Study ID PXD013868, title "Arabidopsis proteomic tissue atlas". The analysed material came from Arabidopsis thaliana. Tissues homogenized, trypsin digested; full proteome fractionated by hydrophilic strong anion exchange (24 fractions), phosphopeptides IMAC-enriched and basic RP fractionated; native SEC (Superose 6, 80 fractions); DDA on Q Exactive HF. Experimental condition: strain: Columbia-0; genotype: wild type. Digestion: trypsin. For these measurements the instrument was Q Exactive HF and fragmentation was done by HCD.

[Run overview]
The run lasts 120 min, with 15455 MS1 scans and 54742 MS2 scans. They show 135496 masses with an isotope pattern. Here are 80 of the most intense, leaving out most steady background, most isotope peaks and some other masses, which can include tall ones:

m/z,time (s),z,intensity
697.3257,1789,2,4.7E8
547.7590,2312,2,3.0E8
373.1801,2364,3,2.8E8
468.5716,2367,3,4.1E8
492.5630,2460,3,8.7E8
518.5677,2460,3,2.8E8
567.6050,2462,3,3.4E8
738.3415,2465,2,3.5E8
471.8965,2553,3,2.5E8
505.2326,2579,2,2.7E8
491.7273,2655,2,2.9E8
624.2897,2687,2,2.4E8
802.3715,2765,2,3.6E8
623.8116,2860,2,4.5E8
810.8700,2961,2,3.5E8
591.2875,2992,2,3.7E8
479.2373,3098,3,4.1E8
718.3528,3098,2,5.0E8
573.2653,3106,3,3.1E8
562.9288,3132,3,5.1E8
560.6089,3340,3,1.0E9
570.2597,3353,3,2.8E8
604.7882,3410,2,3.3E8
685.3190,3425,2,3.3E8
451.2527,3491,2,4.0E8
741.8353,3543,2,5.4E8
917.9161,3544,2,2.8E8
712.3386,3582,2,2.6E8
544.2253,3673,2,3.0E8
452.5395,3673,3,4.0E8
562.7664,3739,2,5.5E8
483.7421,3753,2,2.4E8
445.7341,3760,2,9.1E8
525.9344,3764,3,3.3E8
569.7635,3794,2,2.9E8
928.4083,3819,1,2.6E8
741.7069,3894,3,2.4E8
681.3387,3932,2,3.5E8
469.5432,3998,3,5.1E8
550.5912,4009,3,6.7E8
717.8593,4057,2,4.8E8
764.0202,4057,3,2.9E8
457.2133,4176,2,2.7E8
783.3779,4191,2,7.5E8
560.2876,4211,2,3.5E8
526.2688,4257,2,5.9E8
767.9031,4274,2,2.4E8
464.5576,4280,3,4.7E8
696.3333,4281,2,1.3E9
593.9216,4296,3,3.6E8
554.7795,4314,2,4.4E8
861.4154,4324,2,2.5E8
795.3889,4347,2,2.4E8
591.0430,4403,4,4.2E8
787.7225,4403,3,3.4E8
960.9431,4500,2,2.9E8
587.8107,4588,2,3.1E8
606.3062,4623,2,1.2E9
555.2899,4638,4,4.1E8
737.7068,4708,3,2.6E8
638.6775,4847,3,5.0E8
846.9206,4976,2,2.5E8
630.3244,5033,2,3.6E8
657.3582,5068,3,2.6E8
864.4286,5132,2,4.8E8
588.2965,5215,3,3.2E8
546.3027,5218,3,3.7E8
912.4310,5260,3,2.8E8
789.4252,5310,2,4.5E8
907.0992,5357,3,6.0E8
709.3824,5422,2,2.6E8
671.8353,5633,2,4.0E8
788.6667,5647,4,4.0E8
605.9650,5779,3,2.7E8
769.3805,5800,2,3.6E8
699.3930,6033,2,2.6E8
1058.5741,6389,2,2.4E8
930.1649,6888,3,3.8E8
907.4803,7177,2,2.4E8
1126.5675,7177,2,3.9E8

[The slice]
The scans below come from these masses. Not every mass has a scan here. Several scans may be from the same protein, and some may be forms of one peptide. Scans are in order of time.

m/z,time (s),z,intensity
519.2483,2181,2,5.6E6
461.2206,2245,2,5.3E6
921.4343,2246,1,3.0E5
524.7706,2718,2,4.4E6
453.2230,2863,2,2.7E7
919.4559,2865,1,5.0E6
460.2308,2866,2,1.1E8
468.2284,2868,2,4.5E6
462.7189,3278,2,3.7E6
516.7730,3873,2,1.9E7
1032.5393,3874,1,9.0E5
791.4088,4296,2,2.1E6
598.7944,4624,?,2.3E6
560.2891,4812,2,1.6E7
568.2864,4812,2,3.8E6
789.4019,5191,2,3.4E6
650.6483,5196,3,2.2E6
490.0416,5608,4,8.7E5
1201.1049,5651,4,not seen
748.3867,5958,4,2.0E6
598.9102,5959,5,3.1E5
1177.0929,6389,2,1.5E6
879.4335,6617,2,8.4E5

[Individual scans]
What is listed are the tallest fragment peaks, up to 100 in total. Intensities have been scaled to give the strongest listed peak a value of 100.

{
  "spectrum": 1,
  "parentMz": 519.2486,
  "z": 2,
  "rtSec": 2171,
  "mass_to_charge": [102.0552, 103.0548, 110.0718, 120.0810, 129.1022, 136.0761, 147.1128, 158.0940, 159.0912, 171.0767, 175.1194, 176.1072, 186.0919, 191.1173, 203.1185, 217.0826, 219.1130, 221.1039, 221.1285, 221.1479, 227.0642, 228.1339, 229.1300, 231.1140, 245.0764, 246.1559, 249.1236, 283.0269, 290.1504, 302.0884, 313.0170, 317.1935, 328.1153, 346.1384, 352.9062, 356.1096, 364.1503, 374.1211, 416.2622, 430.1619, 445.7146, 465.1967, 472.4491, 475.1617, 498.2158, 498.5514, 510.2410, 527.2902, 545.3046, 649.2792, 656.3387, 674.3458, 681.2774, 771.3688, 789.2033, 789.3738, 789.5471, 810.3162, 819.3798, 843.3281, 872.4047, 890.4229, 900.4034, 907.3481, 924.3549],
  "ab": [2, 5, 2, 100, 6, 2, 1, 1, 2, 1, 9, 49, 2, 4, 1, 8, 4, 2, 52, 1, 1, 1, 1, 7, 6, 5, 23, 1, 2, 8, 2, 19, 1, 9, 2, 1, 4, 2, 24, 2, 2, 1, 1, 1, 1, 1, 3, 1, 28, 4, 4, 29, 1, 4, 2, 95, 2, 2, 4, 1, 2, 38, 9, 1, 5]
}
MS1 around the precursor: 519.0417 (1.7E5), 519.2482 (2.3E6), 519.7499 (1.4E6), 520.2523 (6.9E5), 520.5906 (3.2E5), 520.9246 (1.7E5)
Plausible peptides:
1) FTDEEVAAR [confident, 99%]
From: Core-2/I-branching beta-1,6-N-acetylglucosaminyltransferase family protein (Q9LVD1)
Assignments: 102.0552 = imm. E, 120.0810 = imm. F, 158.0940 = y1-NH3+, 175.1194 = y1+, 217.0826 = internal TD, 221.1285 = a2+, 227.0642 = internal DE-H2O, 229.1300 = y2-NH3+, 231.1140 = b2-H2O+, 245.0764 = internal DE, 246.1559 = y2+, 249.1236 = b2+, 317.1935 = y3+, 346.1384 = b3-H2O+, 356.1096 = internal DEE-H2O, 364.1503 = b3+, 374.1211 = internal DEE, 416.2622 = y4+, 445.7146 = y8++, 510.2410 = prec-H2O++, 527.2902 = y5-H2O+, 545.3046 = y5+, 656.3387 = y6-H2O+, 674.3458 = y6+, 771.3688 = y7-H2O+, 789.3738 = y7+, 872.4047 = y8-H2O+, 890.4229 = y8+

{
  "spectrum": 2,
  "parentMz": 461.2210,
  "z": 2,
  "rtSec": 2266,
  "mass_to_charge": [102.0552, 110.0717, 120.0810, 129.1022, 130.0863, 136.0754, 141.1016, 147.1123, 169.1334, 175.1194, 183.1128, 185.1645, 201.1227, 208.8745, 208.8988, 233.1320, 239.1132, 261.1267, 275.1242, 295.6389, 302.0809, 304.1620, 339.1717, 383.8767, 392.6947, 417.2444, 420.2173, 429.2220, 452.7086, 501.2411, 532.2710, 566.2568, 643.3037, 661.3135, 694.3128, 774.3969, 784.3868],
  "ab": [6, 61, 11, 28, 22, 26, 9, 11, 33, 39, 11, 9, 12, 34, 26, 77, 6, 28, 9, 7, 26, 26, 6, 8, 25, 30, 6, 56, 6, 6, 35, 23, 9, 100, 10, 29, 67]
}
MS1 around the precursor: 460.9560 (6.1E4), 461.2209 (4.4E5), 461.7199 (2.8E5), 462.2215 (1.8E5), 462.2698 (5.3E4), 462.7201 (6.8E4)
Plausible peptides:
1) M(+15.99)LEDIER [confident, 99%]
From: TSK-associating protein 1 (TSA1, F4ICX9)
Assignments: 102.0552 = imm. E, 175.1194 = y1+, 233.1320 = a2+, 261.1267 = b2+, 304.1620 = y2+, 417.2444 = y3+, 429.2220 = prec-CH4SO++, 452.7086 = prec-NH3++, 532.2710 = y4+, 643.3037 = y5-H2O+, 661.3135 = y5+, 774.3969 = y6+

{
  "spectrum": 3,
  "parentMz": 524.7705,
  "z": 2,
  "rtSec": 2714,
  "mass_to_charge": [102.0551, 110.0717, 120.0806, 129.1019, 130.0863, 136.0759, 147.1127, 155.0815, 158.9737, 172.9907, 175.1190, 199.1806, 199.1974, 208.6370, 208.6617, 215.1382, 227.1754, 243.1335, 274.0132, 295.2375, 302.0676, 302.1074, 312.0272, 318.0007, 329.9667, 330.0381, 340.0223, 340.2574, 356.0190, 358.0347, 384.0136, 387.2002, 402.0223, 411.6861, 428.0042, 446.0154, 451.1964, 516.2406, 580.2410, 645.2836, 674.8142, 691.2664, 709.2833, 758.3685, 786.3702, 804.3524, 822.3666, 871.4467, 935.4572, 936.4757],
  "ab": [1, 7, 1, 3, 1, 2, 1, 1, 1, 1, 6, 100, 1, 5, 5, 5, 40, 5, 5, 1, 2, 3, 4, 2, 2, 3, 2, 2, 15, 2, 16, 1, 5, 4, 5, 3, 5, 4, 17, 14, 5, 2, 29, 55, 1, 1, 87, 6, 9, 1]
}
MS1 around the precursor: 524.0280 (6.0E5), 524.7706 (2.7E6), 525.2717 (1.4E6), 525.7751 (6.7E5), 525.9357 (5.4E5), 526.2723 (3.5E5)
Plausible peptides:
1) IILEEM(+15.99)ER [confident, 99%]
From: TSK-associating protein 1 (TSA1, F4ICX9)
Assignments: 102.0551 = imm. E, 175.1190 = y1+, 199.1806 = a2+, 215.1382 = internal LE-CO, 227.1754 = b2+, 243.1335 = internal LE, 340.2574 = b3+, 387.2002 = y3-CH4SO+, 411.6861 = y6++, 451.1964 = y3+, 516.2406 = y4-CH4SO+, 580.2410 = y4+, 645.2836 = y5-CH4SO+, 691.2664 = y5-H2O+, 709.2833 = y5+, 758.3685 = y6-CH4SO+, 804.3524 = y6-H2O+, 822.3666 = y6+, 871.4467 = y7-CH4SO+, 935.4572 = y7+

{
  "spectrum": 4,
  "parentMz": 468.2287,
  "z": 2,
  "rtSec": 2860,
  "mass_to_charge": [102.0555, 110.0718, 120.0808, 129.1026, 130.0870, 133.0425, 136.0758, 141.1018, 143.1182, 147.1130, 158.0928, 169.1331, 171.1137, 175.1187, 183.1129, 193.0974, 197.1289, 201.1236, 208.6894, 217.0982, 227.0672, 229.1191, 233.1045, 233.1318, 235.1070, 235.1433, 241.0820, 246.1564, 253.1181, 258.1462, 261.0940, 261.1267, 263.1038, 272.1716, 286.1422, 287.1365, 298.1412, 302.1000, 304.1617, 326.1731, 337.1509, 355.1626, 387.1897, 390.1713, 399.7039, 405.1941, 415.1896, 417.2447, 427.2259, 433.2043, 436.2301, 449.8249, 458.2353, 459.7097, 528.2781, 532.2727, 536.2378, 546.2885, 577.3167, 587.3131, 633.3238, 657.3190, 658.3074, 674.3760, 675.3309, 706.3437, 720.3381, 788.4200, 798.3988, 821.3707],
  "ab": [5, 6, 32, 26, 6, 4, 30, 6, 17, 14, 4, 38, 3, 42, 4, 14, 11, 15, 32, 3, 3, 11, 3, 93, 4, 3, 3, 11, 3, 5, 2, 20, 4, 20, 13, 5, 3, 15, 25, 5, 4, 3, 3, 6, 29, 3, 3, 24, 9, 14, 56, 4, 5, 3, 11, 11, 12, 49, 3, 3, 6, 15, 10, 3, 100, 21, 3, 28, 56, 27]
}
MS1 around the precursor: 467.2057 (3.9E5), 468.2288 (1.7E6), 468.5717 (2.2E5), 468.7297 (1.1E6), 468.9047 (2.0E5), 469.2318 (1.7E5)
Plausible peptides:
1) M(+15.99)LEEIER [confident, 99%]
From: TSK-associating protein 1 (TSA1, F4ICX9) (or a close relative)
Assignments: 102.0555 = imm. E, 158.0928 = y1-NH3+, 175.1187 = y1+, 197.1289 = b2-CH4SO+, 233.1318 = a2+, 261.1267 = b2+, 287.1365 = y2-NH3+, 304.1617 = y2+, 326.1731 = b3-CH4SO+, 390.1713 = b3+, 417.2447 = y3+, 436.2301 = prec-CH4SO++, 528.2781 = y4-H2O+, 546.2885 = y4+, 657.3190 = y5-H2O+, 658.3074 = y5-NH3+, 675.3309 = y5+, 788.4200 = y6+

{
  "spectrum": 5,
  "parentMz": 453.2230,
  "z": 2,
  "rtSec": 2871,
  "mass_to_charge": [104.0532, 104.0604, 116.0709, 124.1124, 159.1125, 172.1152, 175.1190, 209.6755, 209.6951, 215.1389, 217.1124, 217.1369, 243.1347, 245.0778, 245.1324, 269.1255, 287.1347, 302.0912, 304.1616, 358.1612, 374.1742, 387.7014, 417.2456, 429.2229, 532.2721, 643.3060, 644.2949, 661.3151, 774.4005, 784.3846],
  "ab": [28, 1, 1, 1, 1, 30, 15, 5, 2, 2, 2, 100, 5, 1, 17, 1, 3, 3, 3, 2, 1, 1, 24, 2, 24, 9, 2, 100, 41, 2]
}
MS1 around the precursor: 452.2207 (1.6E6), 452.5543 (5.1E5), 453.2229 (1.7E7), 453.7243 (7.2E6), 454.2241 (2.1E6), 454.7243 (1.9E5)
Relative to scan 2, the neutral mass is about 16.00 Da lighter. The peaks in common include scan 2's y1+, y2+, y3+, y4+, y5+ and y6+. Shifted by that mass: scan 2's b2+ to 245.1324.
Plausible peptides:
1) MLEDIER [confident, 99%]
From: TSK-associating protein 1 (TSA1, F4ICX9)
Assignments: 104.0532 = imm. M, 175.1190 = y1+, 215.1389 = internal LE-CO, 217.1369 = a2+, 243.1347 = internal LE, 245.0778 = internal ED, 245.1324 = b2+, 287.1347 = y2-NH3+, 304.1616 = y2+, 358.1612 = internal LED, 374.1742 = b3+, 387.7014 = y6++, 417.2456 = y3+, 532.2721 = y4+, 643.3060 = y5-H2O+, 644.2949 = y5-NH3+, 661.3151 = y5+, 774.4005 = y6+

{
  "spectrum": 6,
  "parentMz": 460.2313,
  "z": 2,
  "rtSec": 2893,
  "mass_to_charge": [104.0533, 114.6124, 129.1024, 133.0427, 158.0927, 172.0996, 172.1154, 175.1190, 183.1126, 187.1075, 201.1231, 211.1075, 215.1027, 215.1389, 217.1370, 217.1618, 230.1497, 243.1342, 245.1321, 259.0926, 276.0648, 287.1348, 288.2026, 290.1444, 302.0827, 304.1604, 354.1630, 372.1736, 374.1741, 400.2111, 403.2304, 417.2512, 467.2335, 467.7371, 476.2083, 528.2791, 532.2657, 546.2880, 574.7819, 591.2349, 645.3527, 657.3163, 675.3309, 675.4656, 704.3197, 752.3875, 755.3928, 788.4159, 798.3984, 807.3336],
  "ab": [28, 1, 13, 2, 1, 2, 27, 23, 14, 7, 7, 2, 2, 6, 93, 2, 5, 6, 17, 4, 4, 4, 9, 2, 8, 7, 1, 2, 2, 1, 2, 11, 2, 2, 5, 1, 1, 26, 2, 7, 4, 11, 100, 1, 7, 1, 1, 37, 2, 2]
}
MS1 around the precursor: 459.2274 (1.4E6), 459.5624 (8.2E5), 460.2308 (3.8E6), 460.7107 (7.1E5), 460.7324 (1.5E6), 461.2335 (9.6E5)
Against scan 4, this peptide measures about 15.99 Da lighter. Shared peaks include scan 4's y1+, y2+, y4+, y5+ and y6+. Shifted by that mass: that scan's b2+ to 245.1321, b3+ to 374.1741.
Plausible peptides:
1) MLEEIER [confident, 99%]
From: TSK-associating protein 1 (TSA1, F4ICX9) (or a close relative)
Assignments: 104.0533 = imm. M, 158.0927 = y1-NH3+, 175.1190 = y1+, 215.1389 = internal LE-CO, 217.1370 = a2+, 243.1342 = internal LE, 245.1321 = b2+, 259.0926 = internal EE, 287.1348 = y2-NH3+, 304.1604 = y2+, 354.1630 = internal LEE-H2O, 372.1736 = internal LEE, 374.1741 = b3+, 528.2791 = y4-H2O+, 546.2880 = y4+, 657.3163 = y5-H2O+, 675.3309 = y5+, 788.4159 = y6+

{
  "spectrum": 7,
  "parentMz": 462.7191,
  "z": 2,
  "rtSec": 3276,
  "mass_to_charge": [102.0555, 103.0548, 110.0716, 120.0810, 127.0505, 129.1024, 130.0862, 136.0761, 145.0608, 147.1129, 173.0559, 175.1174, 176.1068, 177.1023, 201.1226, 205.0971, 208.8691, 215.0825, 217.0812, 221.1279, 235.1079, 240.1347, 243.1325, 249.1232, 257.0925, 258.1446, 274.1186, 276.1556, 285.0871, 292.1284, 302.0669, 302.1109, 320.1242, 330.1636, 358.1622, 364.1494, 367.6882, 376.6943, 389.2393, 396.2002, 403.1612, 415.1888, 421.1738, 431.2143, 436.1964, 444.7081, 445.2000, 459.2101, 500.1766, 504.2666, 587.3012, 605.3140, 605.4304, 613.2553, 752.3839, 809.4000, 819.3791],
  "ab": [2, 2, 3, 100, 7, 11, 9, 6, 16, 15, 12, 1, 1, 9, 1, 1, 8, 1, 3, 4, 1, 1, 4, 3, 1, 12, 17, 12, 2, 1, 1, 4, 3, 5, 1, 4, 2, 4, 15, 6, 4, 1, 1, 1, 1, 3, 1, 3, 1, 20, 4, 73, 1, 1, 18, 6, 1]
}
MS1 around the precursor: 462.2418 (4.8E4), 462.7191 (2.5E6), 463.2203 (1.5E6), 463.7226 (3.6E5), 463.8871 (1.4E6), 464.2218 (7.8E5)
Plausible peptides:
1) DGFTDLEK [confident, 99%]
From: Nuclear pore complex protein NUP1 (NUP1, Q9CAF4)
Assignments: 102.0555 = imm. E, 120.0810 = imm. F, 129.1024 = y1-H2O+, 130.0862 = y1-NH3+, 145.0608 = a2+, 147.1129 = y1+, 173.0559 = b2+, 177.1023 = internal GF-CO, 205.0971 = internal GF, 217.0812 = internal TD, 221.1279 = internal FT-CO, 243.1325 = internal LE, 249.1232 = internal FT, 258.1446 = y2-H2O+, 276.1556 = y2+, 292.1284 = a3+, 302.1109 = b3-H2O+, 320.1242 = b3+, 330.1636 = internal TDL, 358.1622 = internal DLE, 364.1494 = internal FTD, 367.6882 = y6-H2O++, 376.6943 = y6++, 389.2393 = y3+, 396.2002 = y7-H2O++, 403.1612 = b4-H2O+, 421.1738 = b4+, 459.2101 = internal TDLE, 504.2666 = y4+, 587.3012 = y5-H2O+, 605.3140 = y5+, 752.3839 = y6+, 809.4000 = y7+

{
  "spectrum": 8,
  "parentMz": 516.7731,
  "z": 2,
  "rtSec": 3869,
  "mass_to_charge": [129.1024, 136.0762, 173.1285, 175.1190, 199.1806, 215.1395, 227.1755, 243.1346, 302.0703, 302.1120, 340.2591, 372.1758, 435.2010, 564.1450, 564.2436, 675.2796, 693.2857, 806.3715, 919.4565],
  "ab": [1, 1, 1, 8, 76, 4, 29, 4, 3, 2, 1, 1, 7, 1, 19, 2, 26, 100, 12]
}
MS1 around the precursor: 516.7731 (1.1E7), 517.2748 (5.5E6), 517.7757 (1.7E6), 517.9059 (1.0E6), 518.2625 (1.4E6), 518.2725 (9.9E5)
Compared with scan 3, this peptide measures about 15.99 Da lighter. Recurring here: scan 3's b2+, b3+ and y1+. Shifted by that mass: scan 3's y3+ to 435.2010, y4+ to 564.2436, y5+ to 693.2857, y6+ to 806.3715, y7+ to 919.4565.
Plausible peptides:
1) IILEEMER [confident, 99%]
From: TSK-associating protein 1 (TSA1, F4ICX9)
Assignments: 175.1190 = y1+, 199.1806 = a2+, 215.1395 = internal LE-CO, 227.1755 = b2+, 243.1346 = internal LE, 340.2591 = b3+, 372.1758 = internal LEE, 435.2010 = y3+, 564.2436 = y4+, 675.2796 = y5-H2O+, 693.2857 = y5+, 806.3715 = y6+, 919.4565 = y7+

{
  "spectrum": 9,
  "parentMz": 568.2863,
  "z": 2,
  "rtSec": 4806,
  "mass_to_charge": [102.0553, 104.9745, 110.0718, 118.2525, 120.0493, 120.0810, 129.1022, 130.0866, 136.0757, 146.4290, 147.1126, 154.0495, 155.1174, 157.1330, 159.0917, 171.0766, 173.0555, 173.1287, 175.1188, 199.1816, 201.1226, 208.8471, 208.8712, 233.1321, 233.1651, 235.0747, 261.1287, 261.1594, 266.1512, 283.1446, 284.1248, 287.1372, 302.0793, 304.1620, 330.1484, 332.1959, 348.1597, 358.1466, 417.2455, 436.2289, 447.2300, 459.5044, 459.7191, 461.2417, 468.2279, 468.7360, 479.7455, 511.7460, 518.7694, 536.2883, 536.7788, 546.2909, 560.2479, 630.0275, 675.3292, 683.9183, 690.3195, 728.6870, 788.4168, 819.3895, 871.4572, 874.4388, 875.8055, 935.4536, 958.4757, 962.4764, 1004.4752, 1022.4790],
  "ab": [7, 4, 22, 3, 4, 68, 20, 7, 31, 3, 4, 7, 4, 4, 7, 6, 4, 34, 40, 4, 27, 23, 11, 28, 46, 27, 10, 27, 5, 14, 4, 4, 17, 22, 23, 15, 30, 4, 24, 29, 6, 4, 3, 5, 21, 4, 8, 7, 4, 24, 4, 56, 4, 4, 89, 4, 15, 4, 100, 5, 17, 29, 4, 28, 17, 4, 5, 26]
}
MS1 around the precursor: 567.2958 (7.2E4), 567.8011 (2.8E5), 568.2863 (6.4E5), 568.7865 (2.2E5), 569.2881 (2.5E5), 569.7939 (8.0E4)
Against scan 4, the neutral mass is about 200.12 Da heavier. Recurring here: that scan's y1+, y2+, y3+, y4+, y5+ and y6+. Moved by the same mass: that scan's b2+ to 461.2417 (b4+ here).
Plausible peptides:
1) LSM(+15.99)LEEIER [confident, 99%]
From: TSK-associating protein 1 (TSA1, F4ICX9)
Assignments: 102.0553 = imm. E, 173.1287 = a2+, 175.1188 = y1+, 201.1226 = b2+, 233.1321 = internal M(+15.99)L-CO, 235.0747 = internal SM(+15.99), 261.1287 = internal M(+15.99)L, 287.1372 = y2-NH3+, 304.1620 = y2+, 330.1484 = b3-H2O+, 348.1597 = b3+, 417.2455 = y3+, 436.2289 = y7-CH4SO++, 459.7191 = y7-NH3++, 461.2417 = b4+, 468.2279 = y7++, 479.7455 = y8-CH4SO++, 511.7460 = y8++, 536.2883 = prec-CH4SO++, 546.2909 = y4+, 675.3292 = y5+, 788.4168 = y6+, 871.4572 = y7-CH4SO+, 935.4536 = y7+, 1004.4752 = y8-H2O+, 1022.4790 = y8+

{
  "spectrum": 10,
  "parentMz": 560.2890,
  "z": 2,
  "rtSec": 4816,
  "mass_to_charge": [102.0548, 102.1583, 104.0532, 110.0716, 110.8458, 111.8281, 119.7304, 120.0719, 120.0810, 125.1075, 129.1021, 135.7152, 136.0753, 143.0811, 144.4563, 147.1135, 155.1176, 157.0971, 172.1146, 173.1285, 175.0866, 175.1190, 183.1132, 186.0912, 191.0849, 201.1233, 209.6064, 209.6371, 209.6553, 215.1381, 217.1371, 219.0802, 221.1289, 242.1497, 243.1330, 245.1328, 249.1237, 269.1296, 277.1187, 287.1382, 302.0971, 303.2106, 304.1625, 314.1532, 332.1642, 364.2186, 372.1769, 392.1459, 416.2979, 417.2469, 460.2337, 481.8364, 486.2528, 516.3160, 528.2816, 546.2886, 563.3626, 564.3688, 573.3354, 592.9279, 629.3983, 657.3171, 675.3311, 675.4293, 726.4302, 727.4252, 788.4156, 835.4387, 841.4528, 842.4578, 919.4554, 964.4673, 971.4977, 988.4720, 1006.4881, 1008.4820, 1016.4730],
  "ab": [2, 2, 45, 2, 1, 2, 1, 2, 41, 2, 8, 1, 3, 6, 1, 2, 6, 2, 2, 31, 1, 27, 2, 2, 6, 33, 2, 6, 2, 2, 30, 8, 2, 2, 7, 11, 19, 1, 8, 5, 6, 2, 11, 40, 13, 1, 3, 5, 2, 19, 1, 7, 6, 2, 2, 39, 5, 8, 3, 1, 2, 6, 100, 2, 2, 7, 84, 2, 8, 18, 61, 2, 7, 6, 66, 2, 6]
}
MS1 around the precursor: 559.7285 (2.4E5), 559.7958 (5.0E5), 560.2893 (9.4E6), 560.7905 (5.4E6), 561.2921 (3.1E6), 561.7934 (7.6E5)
Against scan 9, the neutral mass is about 15.99 Da lighter. Recurring here: scan 9's b2+, y1+, y2+, y3+, y4+, y5+ and y6+. Shifted by that mass, divided by the ion's charge: scan 9's b3+ to 332.1642, y7+ to 919.4554, y7++ to 460.2337, y8+ to 1006.4881.
Plausible peptides:
1) LSMLEEIER [confident, 99%]
From: TSK-associating protein 1 (TSA1, F4ICX9)
Assignments: 102.0548 = imm. E, 104.0532 = imm. M, 173.1285 = a2+, 175.1190 = y1+, 183.1132 = b2-H2O+, 191.0849 = internal SM-CO, 201.1233 = b2+, 215.1381 = internal LE-CO, 217.1371 = internal ML-CO, 219.0802 = internal SM, 243.1330 = internal LE, 245.1328 = internal ML, 287.1382 = y2-NH3+, 304.1625 = y2+, 314.1532 = b3-H2O+, 332.1642 = b3+, 372.1769 = internal LEE, 417.2469 = y3+, 460.2337 = y7++, 528.2816 = y4-H2O+, 546.2886 = y4+, 657.3171 = y5-H2O+, 675.3311 = y5+, 788.4156 = y6+, 919.4554 = y7+, 988.4720 = y8-H2O+, 1006.4881 = y8+

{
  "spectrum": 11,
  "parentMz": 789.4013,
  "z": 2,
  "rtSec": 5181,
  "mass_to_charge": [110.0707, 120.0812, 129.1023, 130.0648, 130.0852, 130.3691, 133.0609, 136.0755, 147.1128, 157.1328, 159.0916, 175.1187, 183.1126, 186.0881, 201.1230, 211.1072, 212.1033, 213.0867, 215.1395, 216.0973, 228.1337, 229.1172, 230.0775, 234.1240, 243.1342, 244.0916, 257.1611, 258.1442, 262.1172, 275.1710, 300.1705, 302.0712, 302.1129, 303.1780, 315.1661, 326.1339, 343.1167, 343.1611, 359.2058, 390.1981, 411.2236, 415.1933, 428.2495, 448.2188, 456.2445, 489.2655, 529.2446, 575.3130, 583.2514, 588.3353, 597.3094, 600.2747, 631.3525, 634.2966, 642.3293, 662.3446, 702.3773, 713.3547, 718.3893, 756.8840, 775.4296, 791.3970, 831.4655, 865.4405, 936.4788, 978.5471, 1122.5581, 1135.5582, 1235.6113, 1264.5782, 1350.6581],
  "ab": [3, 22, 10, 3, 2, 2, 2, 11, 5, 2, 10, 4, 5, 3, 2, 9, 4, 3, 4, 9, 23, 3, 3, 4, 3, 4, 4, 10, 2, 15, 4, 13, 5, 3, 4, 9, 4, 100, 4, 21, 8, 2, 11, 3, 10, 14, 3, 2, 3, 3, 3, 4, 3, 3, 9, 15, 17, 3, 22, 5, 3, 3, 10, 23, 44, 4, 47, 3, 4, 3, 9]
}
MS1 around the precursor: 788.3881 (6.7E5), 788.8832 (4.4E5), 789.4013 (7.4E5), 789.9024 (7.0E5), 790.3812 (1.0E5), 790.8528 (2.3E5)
Plausible peptides:
1) LNDLWAYNVVDQK [confident, 99%]
From: thiohydroximate-O-sulfate sulfate/sulfur-lyase (nitrile-forming) (AT9943_LOCUS10409, A0A7G2EIY8)
Assignments: 129.1023 = y1-H2O+, 130.0852 = y1-NH3+, 136.0755 = imm. Y, 147.1128 = y1+, 159.0916 = imm. W, 201.1230 = internal DL-CO, 211.1072 = b2-NH3+, 216.0973 = internal DQ-CO, 228.1337 = b2+, 229.1172 = internal DL, 230.0775 = internal ND, 244.0916 = internal DQ, 257.1611 = y2-H2O+, 258.1442 = y2-NH3+, 275.1710 = y2+, 300.1705 = internal LW, 315.1661 = a3+, 326.1339 = b3-NH3+, 343.1611 = b3+, 390.1981 = y3+, 428.2495 = a4+, 448.2188 = internal AYNV, 456.2445 = b4+, 489.2655 = y4+, 588.3353 = y5+, 642.3293 = b5+, 702.3773 = y6+, 713.3547 = b6+, 865.4405 = y7+, 936.4788 = y8+, 1122.5581 = y9+, 1350.6581 = y11+

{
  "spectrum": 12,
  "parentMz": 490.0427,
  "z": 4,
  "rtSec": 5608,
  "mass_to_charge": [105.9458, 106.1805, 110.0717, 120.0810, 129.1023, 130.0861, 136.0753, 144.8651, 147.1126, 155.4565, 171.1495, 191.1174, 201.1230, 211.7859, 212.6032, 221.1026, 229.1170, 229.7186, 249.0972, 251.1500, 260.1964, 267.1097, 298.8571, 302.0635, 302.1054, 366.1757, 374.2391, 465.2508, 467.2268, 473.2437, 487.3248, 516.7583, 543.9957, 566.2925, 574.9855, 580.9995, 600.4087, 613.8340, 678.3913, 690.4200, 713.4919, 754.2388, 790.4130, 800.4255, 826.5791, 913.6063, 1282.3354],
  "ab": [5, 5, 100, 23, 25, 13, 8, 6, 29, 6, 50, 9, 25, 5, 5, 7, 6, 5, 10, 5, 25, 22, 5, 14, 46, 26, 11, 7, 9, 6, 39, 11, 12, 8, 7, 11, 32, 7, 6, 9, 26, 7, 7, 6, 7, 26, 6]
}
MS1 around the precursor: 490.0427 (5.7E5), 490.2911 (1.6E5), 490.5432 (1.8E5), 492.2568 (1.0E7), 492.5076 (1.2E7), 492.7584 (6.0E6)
Plausible peptides:
1) VVEHIESLHSLILLNLK [confident, 99%]
From: Disease resistance protein RPP2B (RPP2B, F4JT80)
Assignments: 110.0717 = imm. H, 129.1023 = y1-H2O+, 130.0861 = y1-NH3+, 147.1126 = y1+, 171.1495 = a2+, 201.1230 = internal SL, 229.1170 = internal VE, 249.0972 = internal EH-H2O, 251.1500 = internal HI, 260.1964 = y2+, 267.1097 = internal EH, 366.1757 = internal VEH, 374.2391 = y3+, 465.2508 = b4+, 467.2268 = internal HIES, 487.3248 = y4+, 543.9957 = y14+++, 566.2925 = b10++, 600.4087 = y5+, 613.8340 = b11-H2O++, 690.4200 = y12++, 713.4919 = y6+, 826.5791 = y7+, 913.6063 = y8+

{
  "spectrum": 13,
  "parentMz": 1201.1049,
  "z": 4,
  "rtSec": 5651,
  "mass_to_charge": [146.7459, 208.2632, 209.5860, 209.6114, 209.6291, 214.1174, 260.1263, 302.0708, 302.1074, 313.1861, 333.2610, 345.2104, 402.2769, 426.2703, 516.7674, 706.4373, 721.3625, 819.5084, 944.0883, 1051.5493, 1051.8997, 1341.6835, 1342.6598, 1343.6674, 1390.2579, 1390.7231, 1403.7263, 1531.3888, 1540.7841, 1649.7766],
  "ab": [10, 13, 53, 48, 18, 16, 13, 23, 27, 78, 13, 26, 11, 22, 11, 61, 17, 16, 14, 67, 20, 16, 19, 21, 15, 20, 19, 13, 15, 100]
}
Plausible peptides: unassigned

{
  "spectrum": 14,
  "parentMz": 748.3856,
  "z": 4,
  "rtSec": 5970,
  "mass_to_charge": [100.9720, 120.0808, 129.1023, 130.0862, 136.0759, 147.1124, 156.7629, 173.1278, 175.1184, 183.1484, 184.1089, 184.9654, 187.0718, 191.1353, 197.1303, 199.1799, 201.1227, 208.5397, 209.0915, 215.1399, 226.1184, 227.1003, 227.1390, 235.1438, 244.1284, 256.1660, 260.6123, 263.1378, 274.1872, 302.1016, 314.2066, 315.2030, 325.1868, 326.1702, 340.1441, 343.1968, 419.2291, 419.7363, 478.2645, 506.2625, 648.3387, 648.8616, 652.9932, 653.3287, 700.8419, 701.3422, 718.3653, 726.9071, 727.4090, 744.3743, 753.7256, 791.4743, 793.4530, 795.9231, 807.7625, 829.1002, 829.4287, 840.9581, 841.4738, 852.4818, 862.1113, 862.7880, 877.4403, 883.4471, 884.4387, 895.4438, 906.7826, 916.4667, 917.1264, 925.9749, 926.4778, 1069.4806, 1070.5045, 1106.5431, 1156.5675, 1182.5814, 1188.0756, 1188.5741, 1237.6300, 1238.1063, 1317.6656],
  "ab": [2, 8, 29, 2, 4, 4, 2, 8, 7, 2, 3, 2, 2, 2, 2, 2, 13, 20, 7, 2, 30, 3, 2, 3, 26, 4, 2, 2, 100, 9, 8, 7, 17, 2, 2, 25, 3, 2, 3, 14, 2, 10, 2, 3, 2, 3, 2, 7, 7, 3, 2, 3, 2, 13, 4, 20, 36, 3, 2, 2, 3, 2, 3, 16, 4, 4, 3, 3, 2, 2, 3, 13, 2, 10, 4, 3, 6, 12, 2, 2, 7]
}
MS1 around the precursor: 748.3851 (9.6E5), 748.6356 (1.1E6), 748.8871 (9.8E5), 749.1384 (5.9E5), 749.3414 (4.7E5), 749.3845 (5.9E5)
Plausible peptides:
1) DKVYPEGTHLM(+15.99)IPWFERPIIYDVR [probable, 90%]
From: Prohibitin-6, mitochondrial (PHB6, Q9SIL6)
Assignments: 120.0808 = imm. F, 136.0759 = imm. Y, 175.1184 = y1+, 187.0718 = internal EG, 226.1184 = b2-H2O+, 227.1003 = b2-NH3+, 235.1438 = internal VY-CO, 244.1284 = b2+, 263.1378 = internal VY, 274.1872 = y2+, 315.2030 = a3+, 325.1868 = b3-H2O+, 326.1702 = b3-NH3+, 343.1968 = b3+, 478.2645 = a4+, 506.2625 = b4+, 648.3387 = y5-NH3+, 700.8419 = b12++, 701.3422 = b12++ isotope, 753.7256 = y18+++, 795.9231 = y12++, 829.1002 = y20+++, 829.4287 = y20+++ isotope, 883.4471 = y21+++, 916.4667 = y22+++, 925.9749 = y14++, 926.4778 = y14++ isotope

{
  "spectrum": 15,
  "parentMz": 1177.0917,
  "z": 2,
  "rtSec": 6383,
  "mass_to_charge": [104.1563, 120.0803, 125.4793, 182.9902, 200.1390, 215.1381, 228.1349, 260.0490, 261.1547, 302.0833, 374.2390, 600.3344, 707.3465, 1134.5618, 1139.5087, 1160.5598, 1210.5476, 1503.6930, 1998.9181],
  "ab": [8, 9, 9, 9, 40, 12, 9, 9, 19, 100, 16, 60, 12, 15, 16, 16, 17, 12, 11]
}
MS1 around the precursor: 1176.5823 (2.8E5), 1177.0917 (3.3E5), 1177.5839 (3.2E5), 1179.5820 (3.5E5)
Plausible peptides: unknown

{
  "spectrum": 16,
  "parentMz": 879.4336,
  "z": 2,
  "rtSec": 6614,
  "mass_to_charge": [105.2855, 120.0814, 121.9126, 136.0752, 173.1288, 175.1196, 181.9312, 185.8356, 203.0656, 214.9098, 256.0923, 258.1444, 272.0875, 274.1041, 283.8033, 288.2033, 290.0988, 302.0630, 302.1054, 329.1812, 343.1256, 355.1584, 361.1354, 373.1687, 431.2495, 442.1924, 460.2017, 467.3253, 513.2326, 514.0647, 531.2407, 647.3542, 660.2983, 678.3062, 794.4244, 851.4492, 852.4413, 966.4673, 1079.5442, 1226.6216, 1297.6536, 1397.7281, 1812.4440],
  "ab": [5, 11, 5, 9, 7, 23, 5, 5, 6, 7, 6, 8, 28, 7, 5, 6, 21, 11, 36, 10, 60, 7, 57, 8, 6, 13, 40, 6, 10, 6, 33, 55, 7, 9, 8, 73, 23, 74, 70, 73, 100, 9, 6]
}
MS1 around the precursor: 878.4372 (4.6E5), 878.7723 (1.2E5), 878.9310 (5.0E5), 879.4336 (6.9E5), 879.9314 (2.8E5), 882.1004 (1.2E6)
Plausible peptides:
1) SDSAVAFIDGFPEFVR picked at isotope +1 [confident, 99%]
From: hypothetical protein (AT9943_LOCUS13239, A0A7G2ERK4)
Assignments: 120.0814 = imm. F, 175.1196 = y1+, 203.0656 = b2+, 256.0923 = internal DSA-H2O, 258.1444 = internal SAV, 272.0875 = b3-H2O+, 274.1041 = internal DSA, 290.0988 = b3+, 329.1812 = internal SAVA, 343.1256 = b4-H2O+, 361.1354 = b4+, 373.1687 = internal DSAV, 442.1924 = b5-H2O+, 460.2017 = b5+, 513.2326 = b6-H2O+, 531.2407 = b6+, 647.3542 = y5+, 660.2983 = b7-H2O+, 678.3062 = b7+, 794.4244 = y6+, 851.4492 = y7+, 966.4673 = y8+, 1079.5442 = y9+, 1226.6216 = y10+, 1297.6536 = y11+

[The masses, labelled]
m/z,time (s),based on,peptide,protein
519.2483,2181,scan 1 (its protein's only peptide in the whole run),FTDEEVAAR,"Core-2/I-branching beta-1,6-N-acetylglucosaminyltransferase family protein (Q9LVD1) (rests on one peptide)"
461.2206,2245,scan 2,M(+15.99)LEDIER,TSA1
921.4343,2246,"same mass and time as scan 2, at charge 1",M(+15.99)LEDIER,TSA1
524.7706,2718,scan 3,IILEEM(+15.99)ER,TSA1
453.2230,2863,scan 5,MLEDIER,TSA1
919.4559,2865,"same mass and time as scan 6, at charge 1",MLEEIER,TSA1 (or a close relative)
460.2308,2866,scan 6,MLEEIER,TSA1 (or a close relative)
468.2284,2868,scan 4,M(+15.99)LEEIER,TSA1 (or a close relative)
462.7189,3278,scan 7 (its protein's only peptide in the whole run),DGFTDLEK,NUP1 (rests on one peptide)
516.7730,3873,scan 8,IILEEMER,TSA1
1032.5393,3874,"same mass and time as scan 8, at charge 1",IILEEMER,TSA1
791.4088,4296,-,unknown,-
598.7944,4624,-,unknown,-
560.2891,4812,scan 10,LSMLEEIER,TSA1
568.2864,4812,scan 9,LSM(+15.99)LEEIER,TSA1
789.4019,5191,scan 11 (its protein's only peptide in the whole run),LNDLWAYNVVDQK,thiohydroximate-O-sulfate sulfate/sulfur-lyase (nitrile-forming) (A0A7G2EIY8) (rests on one peptide)
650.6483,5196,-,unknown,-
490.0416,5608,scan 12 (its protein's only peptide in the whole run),VVEHIESLHSLILLNLK,RPP2B (rests on one peptide)
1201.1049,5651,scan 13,unknown,-
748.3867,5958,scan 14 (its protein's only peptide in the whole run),DKVYPEGTHLM(+15.99)IPWFERPIIYDVR,PHB6 (rests on one peptide)
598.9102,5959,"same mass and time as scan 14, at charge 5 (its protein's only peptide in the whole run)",DKVYPEGTHLM(+15.99)IPWFERPIIYDVR,PHB6 (rests on one peptide)
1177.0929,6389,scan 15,unknown,-
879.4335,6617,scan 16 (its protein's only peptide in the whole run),SDSAVAFIDGFPEFVR picked at isotope +1,hypothetical protein (A0A7G2ERK4) (rests on one peptide)

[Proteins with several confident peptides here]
- Scans 2, 3, 4, 5, 6, 8, 9 and 10: 4 peptides of TSK-associating protein 1 (TSA1, F4ICX9). These scans cover residues 259-267, 375-381 and 449-456 of its 759 residues. 1 of the peptides could also come from a close relative.